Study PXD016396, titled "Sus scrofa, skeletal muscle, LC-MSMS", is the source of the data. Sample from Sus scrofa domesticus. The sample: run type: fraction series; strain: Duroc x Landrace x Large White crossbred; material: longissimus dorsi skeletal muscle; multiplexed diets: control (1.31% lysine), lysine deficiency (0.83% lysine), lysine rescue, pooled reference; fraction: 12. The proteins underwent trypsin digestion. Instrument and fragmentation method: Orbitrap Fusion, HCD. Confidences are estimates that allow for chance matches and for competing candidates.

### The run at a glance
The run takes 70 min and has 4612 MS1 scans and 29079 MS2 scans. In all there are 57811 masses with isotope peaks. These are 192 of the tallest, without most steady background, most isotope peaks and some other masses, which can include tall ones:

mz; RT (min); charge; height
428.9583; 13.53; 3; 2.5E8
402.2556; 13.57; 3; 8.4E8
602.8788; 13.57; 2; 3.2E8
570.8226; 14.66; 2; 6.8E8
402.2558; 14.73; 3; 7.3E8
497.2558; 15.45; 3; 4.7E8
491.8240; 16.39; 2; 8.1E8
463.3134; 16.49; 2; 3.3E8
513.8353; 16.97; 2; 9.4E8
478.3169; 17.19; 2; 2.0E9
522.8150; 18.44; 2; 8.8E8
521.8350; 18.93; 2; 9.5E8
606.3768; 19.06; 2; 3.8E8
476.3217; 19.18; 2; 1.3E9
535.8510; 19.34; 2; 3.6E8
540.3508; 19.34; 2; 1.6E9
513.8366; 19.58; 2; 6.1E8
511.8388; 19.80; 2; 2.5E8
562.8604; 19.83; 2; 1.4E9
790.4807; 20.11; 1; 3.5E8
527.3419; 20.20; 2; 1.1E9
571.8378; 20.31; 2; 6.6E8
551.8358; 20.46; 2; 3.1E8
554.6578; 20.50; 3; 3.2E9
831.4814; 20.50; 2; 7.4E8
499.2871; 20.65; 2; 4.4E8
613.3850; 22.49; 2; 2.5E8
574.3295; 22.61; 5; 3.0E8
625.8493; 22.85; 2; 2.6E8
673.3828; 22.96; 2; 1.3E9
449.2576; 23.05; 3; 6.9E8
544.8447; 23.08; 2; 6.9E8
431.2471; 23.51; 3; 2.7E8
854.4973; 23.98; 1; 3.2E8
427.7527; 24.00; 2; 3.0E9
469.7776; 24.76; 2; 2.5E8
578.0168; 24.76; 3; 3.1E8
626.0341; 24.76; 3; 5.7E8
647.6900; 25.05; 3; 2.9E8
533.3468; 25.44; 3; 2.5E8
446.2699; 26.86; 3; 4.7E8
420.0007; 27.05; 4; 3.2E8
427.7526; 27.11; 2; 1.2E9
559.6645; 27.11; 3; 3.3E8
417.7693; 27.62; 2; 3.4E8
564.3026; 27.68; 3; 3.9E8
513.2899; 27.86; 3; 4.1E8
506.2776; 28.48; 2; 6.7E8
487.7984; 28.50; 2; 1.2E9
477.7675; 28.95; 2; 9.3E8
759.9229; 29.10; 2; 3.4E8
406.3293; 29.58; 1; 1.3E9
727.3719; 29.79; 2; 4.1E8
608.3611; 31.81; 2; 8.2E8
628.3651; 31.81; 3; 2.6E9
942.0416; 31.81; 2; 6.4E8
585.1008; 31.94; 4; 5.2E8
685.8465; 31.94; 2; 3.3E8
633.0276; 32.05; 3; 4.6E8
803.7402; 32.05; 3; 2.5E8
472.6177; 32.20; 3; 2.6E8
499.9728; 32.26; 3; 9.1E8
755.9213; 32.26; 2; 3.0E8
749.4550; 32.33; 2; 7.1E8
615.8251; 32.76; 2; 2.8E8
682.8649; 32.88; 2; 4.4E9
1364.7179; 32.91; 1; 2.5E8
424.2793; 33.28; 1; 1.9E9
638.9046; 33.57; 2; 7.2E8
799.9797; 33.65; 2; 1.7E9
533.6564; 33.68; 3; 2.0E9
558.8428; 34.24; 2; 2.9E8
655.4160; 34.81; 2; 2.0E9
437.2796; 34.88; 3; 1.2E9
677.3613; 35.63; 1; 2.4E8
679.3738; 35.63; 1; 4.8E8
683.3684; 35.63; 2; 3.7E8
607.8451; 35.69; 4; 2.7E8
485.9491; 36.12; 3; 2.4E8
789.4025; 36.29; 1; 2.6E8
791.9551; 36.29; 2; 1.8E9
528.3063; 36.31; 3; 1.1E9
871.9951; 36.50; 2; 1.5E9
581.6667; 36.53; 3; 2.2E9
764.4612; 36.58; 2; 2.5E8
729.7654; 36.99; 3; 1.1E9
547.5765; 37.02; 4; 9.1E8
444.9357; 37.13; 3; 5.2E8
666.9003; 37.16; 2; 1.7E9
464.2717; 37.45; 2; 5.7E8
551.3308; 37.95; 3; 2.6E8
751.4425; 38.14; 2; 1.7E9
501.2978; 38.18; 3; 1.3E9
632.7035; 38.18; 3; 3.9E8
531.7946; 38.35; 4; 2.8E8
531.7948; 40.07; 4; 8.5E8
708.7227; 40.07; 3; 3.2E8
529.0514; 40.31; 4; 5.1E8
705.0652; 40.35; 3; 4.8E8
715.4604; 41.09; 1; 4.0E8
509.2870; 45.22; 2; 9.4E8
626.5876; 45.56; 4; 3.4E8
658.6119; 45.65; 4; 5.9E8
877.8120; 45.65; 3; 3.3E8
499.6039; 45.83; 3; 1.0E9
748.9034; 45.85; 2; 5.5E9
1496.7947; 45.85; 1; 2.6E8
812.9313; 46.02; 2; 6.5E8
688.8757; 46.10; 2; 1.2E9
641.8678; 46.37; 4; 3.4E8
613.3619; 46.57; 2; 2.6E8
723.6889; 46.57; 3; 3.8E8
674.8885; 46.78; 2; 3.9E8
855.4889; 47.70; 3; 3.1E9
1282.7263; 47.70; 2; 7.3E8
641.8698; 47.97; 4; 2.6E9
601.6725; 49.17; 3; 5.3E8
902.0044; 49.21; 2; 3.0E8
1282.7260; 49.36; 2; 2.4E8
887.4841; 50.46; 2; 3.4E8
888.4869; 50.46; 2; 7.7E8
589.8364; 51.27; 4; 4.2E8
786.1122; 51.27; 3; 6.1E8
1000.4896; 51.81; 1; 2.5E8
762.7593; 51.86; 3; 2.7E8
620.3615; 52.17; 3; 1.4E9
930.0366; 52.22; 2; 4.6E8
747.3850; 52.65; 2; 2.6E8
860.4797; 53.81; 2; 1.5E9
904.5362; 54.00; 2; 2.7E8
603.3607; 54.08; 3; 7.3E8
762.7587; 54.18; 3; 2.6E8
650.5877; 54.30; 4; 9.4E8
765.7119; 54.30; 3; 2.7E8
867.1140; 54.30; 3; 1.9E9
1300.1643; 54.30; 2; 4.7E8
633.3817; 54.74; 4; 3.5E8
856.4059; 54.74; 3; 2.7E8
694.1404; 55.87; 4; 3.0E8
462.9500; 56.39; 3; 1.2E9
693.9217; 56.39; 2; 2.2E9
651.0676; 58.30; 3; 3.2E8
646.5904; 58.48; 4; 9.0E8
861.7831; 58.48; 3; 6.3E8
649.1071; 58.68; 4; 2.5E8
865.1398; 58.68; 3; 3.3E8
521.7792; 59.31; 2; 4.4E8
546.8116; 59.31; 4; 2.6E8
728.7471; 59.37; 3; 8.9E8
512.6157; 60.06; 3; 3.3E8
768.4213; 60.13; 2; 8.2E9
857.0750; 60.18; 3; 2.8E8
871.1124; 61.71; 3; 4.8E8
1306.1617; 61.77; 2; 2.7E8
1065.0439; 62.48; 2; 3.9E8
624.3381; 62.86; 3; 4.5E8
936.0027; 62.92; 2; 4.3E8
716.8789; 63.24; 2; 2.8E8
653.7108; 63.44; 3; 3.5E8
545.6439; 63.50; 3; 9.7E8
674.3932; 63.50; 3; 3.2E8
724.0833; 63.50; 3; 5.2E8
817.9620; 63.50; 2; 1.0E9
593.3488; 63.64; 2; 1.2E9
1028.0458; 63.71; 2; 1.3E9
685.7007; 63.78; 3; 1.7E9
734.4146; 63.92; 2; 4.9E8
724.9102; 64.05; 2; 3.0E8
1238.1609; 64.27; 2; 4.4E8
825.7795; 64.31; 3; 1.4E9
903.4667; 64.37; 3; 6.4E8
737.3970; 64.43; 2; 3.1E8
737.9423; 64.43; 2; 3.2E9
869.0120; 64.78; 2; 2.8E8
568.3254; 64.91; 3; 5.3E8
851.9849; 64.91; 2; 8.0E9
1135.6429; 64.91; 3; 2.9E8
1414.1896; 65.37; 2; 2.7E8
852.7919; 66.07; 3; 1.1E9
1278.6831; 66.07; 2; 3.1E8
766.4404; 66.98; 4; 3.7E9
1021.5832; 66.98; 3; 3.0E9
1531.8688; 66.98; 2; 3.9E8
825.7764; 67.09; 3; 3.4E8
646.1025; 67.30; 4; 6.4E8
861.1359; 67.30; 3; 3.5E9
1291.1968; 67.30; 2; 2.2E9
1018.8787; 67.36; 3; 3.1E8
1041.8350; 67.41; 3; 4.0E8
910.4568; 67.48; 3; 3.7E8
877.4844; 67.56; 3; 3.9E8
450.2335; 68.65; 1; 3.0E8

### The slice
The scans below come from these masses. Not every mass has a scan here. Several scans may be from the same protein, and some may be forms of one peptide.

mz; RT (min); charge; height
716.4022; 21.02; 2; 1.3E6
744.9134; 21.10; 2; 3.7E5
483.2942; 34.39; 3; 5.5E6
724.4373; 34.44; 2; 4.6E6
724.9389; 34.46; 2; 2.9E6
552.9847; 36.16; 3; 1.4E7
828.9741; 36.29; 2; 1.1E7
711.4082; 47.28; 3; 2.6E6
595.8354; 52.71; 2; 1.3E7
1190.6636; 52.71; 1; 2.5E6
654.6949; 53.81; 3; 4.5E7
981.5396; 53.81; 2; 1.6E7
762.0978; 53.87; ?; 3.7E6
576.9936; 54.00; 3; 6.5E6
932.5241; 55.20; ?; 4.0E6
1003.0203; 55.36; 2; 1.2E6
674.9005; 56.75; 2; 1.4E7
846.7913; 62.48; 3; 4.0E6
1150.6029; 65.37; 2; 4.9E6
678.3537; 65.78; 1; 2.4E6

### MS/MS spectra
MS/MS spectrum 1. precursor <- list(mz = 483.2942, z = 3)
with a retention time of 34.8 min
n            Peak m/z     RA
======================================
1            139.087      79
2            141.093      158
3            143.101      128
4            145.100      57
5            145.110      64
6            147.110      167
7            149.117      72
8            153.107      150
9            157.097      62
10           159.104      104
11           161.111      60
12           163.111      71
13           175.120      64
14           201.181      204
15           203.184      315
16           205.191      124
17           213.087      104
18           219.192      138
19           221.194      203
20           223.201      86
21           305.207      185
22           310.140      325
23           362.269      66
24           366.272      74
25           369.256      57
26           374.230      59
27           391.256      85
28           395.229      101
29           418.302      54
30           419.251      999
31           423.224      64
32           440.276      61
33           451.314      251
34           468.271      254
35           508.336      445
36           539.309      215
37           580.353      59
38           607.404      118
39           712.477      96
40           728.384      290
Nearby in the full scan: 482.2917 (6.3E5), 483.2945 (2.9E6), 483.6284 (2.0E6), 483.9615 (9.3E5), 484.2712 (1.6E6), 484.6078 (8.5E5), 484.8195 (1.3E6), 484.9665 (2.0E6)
Marked peaks: 451.314 y1 | 508.336 y2 | 607.404 y3 | 419.251 b1 | 728.384 b4 | 391.256 a1 | 310.140 PPD internal
Match: (itraq8)-NPPDIVGK(itraq8)
Match probability: 0.99
Protein: Myelin protein P0 (MPZ, A0A8W4FDQ1)

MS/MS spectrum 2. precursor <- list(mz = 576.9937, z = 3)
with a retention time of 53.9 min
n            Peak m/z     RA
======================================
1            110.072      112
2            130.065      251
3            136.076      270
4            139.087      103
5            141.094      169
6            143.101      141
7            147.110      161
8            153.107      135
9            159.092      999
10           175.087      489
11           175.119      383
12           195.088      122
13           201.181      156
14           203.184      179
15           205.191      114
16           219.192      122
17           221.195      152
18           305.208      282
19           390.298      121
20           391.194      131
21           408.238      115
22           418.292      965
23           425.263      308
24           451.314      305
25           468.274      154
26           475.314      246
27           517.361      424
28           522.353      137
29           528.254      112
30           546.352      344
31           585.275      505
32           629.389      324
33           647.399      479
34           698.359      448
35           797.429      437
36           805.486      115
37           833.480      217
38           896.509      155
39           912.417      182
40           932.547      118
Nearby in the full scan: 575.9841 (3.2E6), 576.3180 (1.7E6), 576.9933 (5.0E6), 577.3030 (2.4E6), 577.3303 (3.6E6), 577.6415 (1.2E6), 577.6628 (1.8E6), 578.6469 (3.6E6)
Marked peaks: 175.119 y1 | 391.194 y3 | 528.254 y4 | 585.275 y5 | 698.359 y6 | 797.429 y7 | 896.509 y8 | 418.292 b1 | 475.314 b2 | 546.352 b3 | 647.399 b4 | 833.480 b5 | 932.547 b6 | 629.389 b4-H2O | 390.298 a1 | 805.486 a5 | 195.088 GH internal | 110.072 imm. H | 159.092 imm. W
Match: (itraq8)-LGATWVVLGHSER
Match probability: 0.99
Protein: Triosephosphate isomerase (TPI1, Q29371)

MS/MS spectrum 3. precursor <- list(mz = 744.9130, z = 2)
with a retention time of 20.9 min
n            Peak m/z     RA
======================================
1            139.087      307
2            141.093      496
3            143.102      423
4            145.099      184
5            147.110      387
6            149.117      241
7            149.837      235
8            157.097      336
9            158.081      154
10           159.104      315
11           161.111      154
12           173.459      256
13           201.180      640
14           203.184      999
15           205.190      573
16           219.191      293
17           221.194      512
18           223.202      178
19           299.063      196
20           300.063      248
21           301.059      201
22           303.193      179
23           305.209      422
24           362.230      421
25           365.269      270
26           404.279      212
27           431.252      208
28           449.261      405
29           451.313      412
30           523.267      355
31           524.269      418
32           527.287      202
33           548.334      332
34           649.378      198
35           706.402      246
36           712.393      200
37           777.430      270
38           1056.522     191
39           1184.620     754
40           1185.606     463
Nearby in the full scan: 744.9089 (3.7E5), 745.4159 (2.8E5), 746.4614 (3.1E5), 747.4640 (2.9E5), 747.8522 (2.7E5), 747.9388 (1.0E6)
Marked peaks: 451.313 y1 | 712.393 y3 | 362.230 b1 | 449.261 b2 | 548.334 b3 | 649.378 b4 | 706.402 b5 | 777.430 b6 | 431.252 b2-H2O | 305.209 whole tag
Match: (itraq8)-GSVTGATC(cam)K(itraq8)
Match probability: 0.99
Protein: Triosephosphate isomerase (TPI1, Q29371)

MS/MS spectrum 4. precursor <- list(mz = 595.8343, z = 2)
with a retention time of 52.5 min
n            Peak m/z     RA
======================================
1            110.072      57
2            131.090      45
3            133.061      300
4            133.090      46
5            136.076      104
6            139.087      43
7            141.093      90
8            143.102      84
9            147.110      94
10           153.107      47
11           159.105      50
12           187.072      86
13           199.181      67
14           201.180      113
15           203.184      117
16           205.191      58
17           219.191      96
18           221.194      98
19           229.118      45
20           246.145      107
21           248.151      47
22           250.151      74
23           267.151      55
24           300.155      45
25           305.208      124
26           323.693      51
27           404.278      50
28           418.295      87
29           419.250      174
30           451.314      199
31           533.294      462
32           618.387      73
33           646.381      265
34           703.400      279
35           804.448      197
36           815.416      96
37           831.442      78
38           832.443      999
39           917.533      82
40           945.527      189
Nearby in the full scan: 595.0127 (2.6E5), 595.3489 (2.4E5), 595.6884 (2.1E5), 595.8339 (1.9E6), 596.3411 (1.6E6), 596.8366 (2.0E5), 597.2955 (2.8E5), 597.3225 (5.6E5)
Marked peaks: 133.061 y1 | 246.145 y2 | 419.250 b1 | 533.294 b2 | 646.381 b3 | 703.400 b4 | 832.443 b5 | 945.527 b6 | 229.118 y2-NH3 | 815.416 b5-NH3 | 618.387 a3 | 804.448 a5 | 917.533 a6 | 187.072 GE internal | 300.155 LGE internal
Match: (itraq8)-NNLGELIN
Match probability: 0.99
Protein: Triosephosphate isomerase (TPI1, Q29371)

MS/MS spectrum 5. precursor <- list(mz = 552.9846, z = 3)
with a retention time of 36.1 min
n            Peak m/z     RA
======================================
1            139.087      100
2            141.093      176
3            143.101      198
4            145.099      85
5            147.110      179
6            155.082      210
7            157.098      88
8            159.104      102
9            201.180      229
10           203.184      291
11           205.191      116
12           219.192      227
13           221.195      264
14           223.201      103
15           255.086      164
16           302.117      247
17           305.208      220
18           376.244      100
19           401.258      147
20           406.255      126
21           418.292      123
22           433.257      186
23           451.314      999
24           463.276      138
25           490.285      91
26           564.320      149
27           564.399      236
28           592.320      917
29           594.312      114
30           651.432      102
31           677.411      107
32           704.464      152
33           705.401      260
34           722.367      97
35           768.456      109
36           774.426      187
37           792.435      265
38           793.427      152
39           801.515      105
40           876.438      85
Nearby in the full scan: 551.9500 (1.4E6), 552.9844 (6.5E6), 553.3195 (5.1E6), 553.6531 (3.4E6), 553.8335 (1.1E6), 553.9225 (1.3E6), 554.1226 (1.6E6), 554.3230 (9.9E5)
Marked peaks: 451.314 y1 | 564.399 y2 | 768.456 y4 | 433.257 y5++ | 406.255 b1 | 463.276 b2 | 592.320 b3 | 705.401 b4 | 792.435 b5 | 401.258 y5-CH4SO++ | 774.426 b5-H2O | 564.320 a3 | 677.411 a4 | 155.082 PG internal | 302.117 PGM(ox) internal
Match: (itraq8)-TGEISPGM(ox)IK(itraq8)
Match probability: 0.65
Other candidates: (itraq8)-TGEISP(ox)GMIK(itraq8), 0.35
Protein: a variant or close relative of Triosephosphate isomerase (TPI1, Q29371)

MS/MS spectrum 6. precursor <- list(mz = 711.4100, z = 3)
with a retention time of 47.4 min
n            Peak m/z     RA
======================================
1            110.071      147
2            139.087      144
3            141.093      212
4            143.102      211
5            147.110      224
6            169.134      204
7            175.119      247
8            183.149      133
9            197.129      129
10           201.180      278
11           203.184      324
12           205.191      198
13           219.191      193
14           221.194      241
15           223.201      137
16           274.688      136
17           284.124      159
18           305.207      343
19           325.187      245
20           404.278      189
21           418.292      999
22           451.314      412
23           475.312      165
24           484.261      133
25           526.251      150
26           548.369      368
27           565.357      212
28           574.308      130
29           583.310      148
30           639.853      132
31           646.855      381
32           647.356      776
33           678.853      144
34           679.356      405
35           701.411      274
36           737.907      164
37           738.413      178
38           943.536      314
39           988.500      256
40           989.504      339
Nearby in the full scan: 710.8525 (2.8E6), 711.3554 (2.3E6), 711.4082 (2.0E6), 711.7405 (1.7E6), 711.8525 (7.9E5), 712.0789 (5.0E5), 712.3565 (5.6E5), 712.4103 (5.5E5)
Marked peaks: 451.314 y1 | 565.357 y2 | 418.292 b1 | 701.411 b4 | 943.536 b6 | 284.124 PGE internal | 325.187 PVQ internal
Match: (itraq8)-LPGELEPVQATQNK(itraq8)
Match probability: 0.90
Protein: Eukaryotic translation initiation factor 3 subunit G (EIF3G, A0A8D0WAP2)

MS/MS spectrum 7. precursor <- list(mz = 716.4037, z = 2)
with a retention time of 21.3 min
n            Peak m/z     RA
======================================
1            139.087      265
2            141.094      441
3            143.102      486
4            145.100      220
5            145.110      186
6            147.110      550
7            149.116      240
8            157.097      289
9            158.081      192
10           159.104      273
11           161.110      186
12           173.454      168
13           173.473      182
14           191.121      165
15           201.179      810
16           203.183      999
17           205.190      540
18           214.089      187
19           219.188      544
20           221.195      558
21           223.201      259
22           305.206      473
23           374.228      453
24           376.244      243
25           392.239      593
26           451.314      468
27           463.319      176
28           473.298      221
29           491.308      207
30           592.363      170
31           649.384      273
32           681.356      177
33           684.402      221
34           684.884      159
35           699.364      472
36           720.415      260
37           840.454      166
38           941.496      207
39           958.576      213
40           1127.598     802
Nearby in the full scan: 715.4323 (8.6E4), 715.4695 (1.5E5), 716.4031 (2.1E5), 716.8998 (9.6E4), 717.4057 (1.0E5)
Compared with scan 3, the neutral mass is about 57.02 Da lighter. Recurring here: that scan's y1. Moved by the same mass: scan 3's b2 to 392.239 (b1 here), b3 to 491.308 (b2 here), b4 to 592.363 (b3 here), b5 to 649.384 (b4 here), b6 to 720.415 (b5 here).
Marked peaks: 451.314 y1 | 840.454 y5 | 941.496 y6 | 392.239 b1 | 491.308 b2 | 592.363 b3 | 649.384 b4 | 720.415 b5 | 473.298 b2-H2O | 463.319 a2
Match: (itraq8)-SVTGATC(cam)K(itraq8)
Match probability: 0.99
Protein: Triosephosphate isomerase (TPI1, Q29371)

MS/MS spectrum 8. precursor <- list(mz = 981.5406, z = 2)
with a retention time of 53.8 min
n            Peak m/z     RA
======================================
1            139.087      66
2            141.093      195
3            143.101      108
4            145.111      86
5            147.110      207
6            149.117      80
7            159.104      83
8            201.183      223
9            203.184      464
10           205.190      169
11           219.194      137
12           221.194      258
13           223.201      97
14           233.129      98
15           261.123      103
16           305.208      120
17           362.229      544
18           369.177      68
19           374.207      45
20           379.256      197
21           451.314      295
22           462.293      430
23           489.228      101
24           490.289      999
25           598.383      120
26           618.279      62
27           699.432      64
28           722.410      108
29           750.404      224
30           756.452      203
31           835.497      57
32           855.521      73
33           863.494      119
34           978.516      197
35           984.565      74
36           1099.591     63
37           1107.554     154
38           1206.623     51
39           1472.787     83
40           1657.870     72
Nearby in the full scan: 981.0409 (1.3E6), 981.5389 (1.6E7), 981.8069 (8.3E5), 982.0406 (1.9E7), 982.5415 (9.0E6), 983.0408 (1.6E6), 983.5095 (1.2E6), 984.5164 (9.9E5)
Marked peaks: 451.314 y1 | 598.383 y2 | 699.432 y3 | 756.452 y4 | 855.521 y5 | 984.565 y6 | 1099.591 y7 | 1472.787 y10 | 362.229 b1 | 490.289 b2 | 750.404 b4 | 863.494 b5 | 978.516 b6 | 1107.554 b7 | 1206.623 b8 | 462.293 a2 | 722.410 a4 | 835.497 a5 | 233.129 PY-CO internal | 261.123 PY internal | 374.207 PYI internal | 618.279 PYIDE internal
Match: (itraq8)-GQPYIDEVGTFK(itraq8)
Match probability: 0.99
Protein: Myelin protein P0 (MPZ, A0A8W4FDQ1)

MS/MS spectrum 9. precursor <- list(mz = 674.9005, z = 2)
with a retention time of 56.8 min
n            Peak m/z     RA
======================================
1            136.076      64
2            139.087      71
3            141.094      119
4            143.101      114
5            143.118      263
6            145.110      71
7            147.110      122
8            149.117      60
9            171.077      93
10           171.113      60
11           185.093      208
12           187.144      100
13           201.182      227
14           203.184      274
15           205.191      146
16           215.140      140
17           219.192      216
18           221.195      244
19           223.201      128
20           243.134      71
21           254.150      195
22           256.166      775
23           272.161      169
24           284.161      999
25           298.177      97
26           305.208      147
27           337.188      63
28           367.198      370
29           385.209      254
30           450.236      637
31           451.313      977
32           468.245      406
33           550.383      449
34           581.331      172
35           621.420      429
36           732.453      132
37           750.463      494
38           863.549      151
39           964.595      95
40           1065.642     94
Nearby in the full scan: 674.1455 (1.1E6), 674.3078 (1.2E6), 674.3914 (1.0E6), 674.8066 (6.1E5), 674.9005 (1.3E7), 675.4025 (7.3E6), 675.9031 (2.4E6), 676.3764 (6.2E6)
Marked peaks: 451.313 y1 | 550.383 y2 | 621.420 y3 | 750.463 y4 | 863.549 y5 | 964.595 y6 | 1065.642 y7 | 171.077 b2 | 284.161 b3 | 385.209 b4 | 732.453 y4-H2O | 367.198 b4-H2O | 468.245 b5-H2O | 581.331 b6-H2O | 256.166 a3 | 143.118 GI-CO internal | 171.113 GI internal | 187.144 IT-CO internal | 215.140 IT internal | 243.134 IE internal | 254.150 GIT-H2O internal | 272.161 GIT internal
Match: (ac)-AGITTIEAVK(itraq8)
Match probability: 0.99
Protein: Tropomyosin 3 (TPM3, A0A0B8RZ16)

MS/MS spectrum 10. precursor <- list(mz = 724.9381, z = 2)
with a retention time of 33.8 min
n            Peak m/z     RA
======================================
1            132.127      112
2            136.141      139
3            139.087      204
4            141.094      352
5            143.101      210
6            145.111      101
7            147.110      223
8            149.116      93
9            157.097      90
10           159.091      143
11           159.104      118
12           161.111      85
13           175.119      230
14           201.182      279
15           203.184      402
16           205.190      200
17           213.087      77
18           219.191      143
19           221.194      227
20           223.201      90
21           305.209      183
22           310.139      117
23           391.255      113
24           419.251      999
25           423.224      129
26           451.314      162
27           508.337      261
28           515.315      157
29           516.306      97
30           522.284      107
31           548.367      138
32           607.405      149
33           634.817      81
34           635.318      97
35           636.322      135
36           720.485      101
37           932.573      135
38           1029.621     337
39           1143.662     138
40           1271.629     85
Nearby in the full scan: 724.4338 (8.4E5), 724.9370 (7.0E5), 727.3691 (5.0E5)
Marked peaks: 451.314 y1 | 508.337 y2 | 607.405 y3 | 720.485 y4 | 932.573 y6 | 1029.621 y7 | 515.315 y7++ | 419.251 b1 | 516.306 b2 | 391.255 a1 | 310.139 PPD internal | 423.224 PPDI internal | 305.209 whole tag
Match: (itraq8)-NPPDIVGK(itraq8) picked at isotope +1
Match probability: 0.99
Protein: Myelin protein P0 (MPZ, A0A8W4FDQ1)

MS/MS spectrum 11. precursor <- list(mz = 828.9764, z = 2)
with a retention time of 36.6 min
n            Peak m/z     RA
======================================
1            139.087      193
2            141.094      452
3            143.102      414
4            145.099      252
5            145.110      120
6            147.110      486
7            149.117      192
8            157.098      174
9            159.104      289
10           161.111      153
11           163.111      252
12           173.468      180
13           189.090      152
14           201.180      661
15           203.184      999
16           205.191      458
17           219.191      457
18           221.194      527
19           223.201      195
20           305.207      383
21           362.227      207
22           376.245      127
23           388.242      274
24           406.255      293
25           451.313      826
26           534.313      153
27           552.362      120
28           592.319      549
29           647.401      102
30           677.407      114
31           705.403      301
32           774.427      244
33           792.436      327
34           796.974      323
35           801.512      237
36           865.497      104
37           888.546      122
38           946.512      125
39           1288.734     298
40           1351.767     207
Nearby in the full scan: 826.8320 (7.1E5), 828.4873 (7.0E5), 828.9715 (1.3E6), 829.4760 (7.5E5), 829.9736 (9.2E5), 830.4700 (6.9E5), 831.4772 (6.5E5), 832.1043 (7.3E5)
Marked peaks: 451.313 y1 | 865.497 y5 | 406.255 b1 | 592.319 b3 | 705.403 b4 | 792.436 b5 | 946.512 b7 | 801.512 y5-CH4SO | 774.427 b5-H2O | 677.407 a4 | 796.974 p-CH4SO++ | 305.207 whole tag
Match: (itraq8)-TGEISPGM(ox)IK(itraq8)
Match probability: 0.80
Other candidates: (itraq8)-TGEISP(ox)GMIK(itraq8), 0.20
Protein: a variant or close relative of Triosephosphate isomerase (TPI1, Q29371)

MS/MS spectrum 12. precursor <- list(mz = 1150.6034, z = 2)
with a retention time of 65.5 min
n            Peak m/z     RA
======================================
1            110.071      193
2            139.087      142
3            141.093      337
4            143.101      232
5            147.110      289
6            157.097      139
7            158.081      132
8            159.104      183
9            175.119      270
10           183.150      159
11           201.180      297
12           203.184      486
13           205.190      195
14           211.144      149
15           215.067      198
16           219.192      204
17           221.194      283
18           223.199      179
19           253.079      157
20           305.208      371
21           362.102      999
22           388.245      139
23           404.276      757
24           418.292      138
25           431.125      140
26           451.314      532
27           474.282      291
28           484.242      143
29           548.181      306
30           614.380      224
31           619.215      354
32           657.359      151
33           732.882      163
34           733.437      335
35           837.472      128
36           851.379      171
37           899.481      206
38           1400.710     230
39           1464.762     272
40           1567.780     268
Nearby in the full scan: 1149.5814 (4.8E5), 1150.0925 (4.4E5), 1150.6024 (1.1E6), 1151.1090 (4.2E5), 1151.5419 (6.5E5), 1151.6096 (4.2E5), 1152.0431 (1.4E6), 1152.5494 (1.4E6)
Marked peaks: 175.119 y1 | 474.282 y3 | 899.481 y7 | 1567.780 y13 | 404.276 b1 | 733.437 b4
Match: (itraq8)-VITDPEELEAPNVDWLR
Match probability: 0.90
Protein: D-2-hydroxyglutarate dehydrogenase, mitochondrial (D2HGDH, A0A8D0W726)

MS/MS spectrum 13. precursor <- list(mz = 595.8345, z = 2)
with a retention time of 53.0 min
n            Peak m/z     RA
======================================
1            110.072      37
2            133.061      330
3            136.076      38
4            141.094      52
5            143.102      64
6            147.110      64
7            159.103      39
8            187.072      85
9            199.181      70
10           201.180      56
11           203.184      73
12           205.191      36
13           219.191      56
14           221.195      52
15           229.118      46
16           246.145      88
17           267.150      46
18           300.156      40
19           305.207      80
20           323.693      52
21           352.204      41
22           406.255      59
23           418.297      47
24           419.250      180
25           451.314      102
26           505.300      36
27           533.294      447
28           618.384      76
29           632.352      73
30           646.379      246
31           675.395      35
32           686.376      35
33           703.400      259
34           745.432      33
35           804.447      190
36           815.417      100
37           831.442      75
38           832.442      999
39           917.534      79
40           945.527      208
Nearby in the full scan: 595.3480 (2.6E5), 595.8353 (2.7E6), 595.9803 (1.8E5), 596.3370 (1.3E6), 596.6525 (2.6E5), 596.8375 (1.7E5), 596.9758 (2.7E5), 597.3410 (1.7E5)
Same precursor as scan 4 and at about the same time. The peaks in common include that scan's b1, b2, b3, b4, b5, b6, y1 and y2.
Marked peaks: 133.061 y1 | 246.145 y2 | 419.250 b1 | 533.294 b2 | 646.379 b3 | 703.400 b4 | 832.442 b5 | 945.527 b6 | 229.118 y2-NH3 | 686.376 b4-NH3 | 815.417 b5-NH3 | 505.300 a2 | 618.384 a3 | 804.447 a5 | 917.534 a6 | 187.072 GE internal | 300.156 LGE internal
Match: (itraq8)-NNLGELIN
Match probability: 0.99
Protein: Triosephosphate isomerase (TPI1, Q29371)

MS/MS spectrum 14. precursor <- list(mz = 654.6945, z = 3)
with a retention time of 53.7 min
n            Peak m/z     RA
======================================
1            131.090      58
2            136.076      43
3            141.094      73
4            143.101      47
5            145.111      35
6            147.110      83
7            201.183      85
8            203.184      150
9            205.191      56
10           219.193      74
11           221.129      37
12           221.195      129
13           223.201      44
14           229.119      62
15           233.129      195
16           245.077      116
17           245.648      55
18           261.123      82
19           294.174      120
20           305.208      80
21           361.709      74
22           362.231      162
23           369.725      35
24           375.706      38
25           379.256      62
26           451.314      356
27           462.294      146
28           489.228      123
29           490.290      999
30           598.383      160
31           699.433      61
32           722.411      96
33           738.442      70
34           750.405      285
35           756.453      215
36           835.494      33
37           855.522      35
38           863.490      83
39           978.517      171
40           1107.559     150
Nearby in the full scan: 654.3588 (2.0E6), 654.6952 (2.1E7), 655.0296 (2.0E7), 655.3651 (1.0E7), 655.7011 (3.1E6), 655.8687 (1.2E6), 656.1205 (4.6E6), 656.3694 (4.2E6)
The same neutral mass as scan 8, in a different charge state and at about the same time. Shared peaks include scan 8's b5, b6, b7, y1, y2, y3, y4 and y5.
Marked peaks: 451.314 y1 | 598.383 y2 | 699.433 y3 | 756.453 y4 | 855.522 y5 | 362.231 b1 | 490.290 b2 | 750.405 b4 | 863.490 b5 | 978.517 b6 | 1107.559 b7 | 738.442 y4-H2O | 369.725 y4-H2O++ | 462.294 a2 | 722.411 a4 | 835.494 a5 | 229.119 ID internal | 233.129 PY-CO internal | 245.077 DE internal | 261.123 PY internal | 136.076 imm. Y
Match: (itraq8)-GQPYIDEVGTFK(itraq8)
Match probability: 0.99
Protein: Myelin protein P0 (MPZ, A0A8W4FDQ1)

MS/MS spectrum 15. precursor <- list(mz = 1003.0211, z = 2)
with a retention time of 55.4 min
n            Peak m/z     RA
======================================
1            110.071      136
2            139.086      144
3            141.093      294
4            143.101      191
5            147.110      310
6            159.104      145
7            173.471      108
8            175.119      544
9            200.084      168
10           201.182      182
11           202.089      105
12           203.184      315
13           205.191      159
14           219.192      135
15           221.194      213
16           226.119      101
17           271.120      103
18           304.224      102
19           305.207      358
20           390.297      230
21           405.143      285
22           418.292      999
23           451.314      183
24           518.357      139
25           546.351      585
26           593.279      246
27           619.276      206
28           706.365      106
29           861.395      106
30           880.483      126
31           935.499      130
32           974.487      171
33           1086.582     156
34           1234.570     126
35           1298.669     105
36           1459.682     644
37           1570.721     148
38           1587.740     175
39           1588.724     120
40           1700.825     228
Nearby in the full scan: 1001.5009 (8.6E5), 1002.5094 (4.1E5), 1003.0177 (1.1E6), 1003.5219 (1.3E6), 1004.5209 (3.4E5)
Marked peaks: 175.119 y1 | 619.276 y6 | 861.395 y8 | 974.487 y9 | 1234.570 y11 | 1459.682 y13 | 1587.740 y14 | 418.292 b1 | 546.351 b2 | 1570.721 y14-NH3 | 390.297 a1 | 518.357 a2 | 226.119 QP internal
Match: (itraq8)-IQPQMELLEQGSGDR
Match probability: 0.99
Protein: protein-ribulosamine 3-kinase (A0A8D0MWW2)

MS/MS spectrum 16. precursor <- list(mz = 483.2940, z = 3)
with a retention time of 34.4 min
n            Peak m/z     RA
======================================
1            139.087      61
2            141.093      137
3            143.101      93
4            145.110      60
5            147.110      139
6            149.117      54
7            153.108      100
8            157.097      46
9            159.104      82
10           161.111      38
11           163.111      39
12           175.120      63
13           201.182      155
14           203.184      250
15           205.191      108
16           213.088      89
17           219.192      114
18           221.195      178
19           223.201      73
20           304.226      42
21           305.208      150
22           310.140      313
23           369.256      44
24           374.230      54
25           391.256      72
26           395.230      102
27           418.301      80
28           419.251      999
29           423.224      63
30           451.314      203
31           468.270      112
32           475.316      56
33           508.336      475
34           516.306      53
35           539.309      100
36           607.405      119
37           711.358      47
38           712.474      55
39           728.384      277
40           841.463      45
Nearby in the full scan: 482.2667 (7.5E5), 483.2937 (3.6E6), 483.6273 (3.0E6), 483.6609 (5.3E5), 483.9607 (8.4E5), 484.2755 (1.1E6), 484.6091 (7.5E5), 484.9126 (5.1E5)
Same precursor as scan 1 and at about the same time. Recurring here: scan 1's b1, b4, y1, y2 and y3.
Marked peaks: 451.314 y1 | 508.336 y2 | 607.405 y3 | 419.251 b1 | 516.306 b2 | 728.384 b4 | 841.463 b5 | 711.358 b4-NH3 | 391.256 a1 | 157.097 VG internal | 213.088 PD internal | 310.140 PPD internal
Match: (itraq8)-NPPDIVGK(itraq8)
Match probability: 0.99
Protein: Myelin protein P0 (MPZ, A0A8W4FDQ1)

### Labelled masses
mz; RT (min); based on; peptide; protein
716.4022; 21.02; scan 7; (itraq8)-SVTGATC(cam)K(itraq8); TPI1
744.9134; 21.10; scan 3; (itraq8)-GSVTGATC(cam)K(itraq8); TPI1
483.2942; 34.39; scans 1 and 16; (itraq8)-NPPDIVGK(itraq8); MPZ
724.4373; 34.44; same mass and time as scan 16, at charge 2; (itraq8)-NPPDIVGK(itraq8); MPZ
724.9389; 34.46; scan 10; (itraq8)-NPPDIVGK(itraq8) picked at isotope +1; MPZ
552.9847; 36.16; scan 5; (itraq8)-TGEISPGM(ox)IK(itraq8) (site uncertain); a variant or close relative of TPI1
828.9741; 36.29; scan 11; (itraq8)-TGEISPGM(ox)IK(itraq8) (site uncertain); a variant or close relative of TPI1
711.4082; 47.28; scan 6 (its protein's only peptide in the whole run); (itraq8)-LPGELEPVQATQNK(itraq8); EIF3G (rests on one peptide)
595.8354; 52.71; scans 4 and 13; (itraq8)-NNLGELIN; TPI1
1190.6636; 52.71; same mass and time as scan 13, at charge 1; (itraq8)-NNLGELIN; TPI1
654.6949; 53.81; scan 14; (itraq8)-GQPYIDEVGTFK(itraq8); MPZ
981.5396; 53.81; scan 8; (itraq8)-GQPYIDEVGTFK(itraq8); MPZ
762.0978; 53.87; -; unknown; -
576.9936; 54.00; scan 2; (itraq8)-LGATWVVLGHSER; TPI1
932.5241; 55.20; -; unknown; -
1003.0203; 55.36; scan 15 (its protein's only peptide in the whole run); (itraq8)-IQPQMELLEQGSGDR; protein-ribulosamine 3-kinase (A0A8D0MWW2) (rests on one peptide)
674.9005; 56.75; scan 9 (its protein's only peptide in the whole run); (ac)-AGITTIEAVK(itraq8); TPM3 (rests on one peptide)
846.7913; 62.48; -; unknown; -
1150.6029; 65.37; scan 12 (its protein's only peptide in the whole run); (itraq8)-VITDPEELEAPNVDWLR; D2HGDH (rests on one peptide)
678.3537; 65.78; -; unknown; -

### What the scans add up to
- Scans 1, 8, 10, 14 and 16: 2 peptides of Myelin protein P0 (MPZ, A0A8W4FDQ1). These scans cover residues 85-96 and 131-138 of its 310 residues.
- Scans 2, 3, 4, 5, 7, 11 and 13: 5 peptides of Triosephosphate isomerase (TPI1, Q29371) or of its close relatives.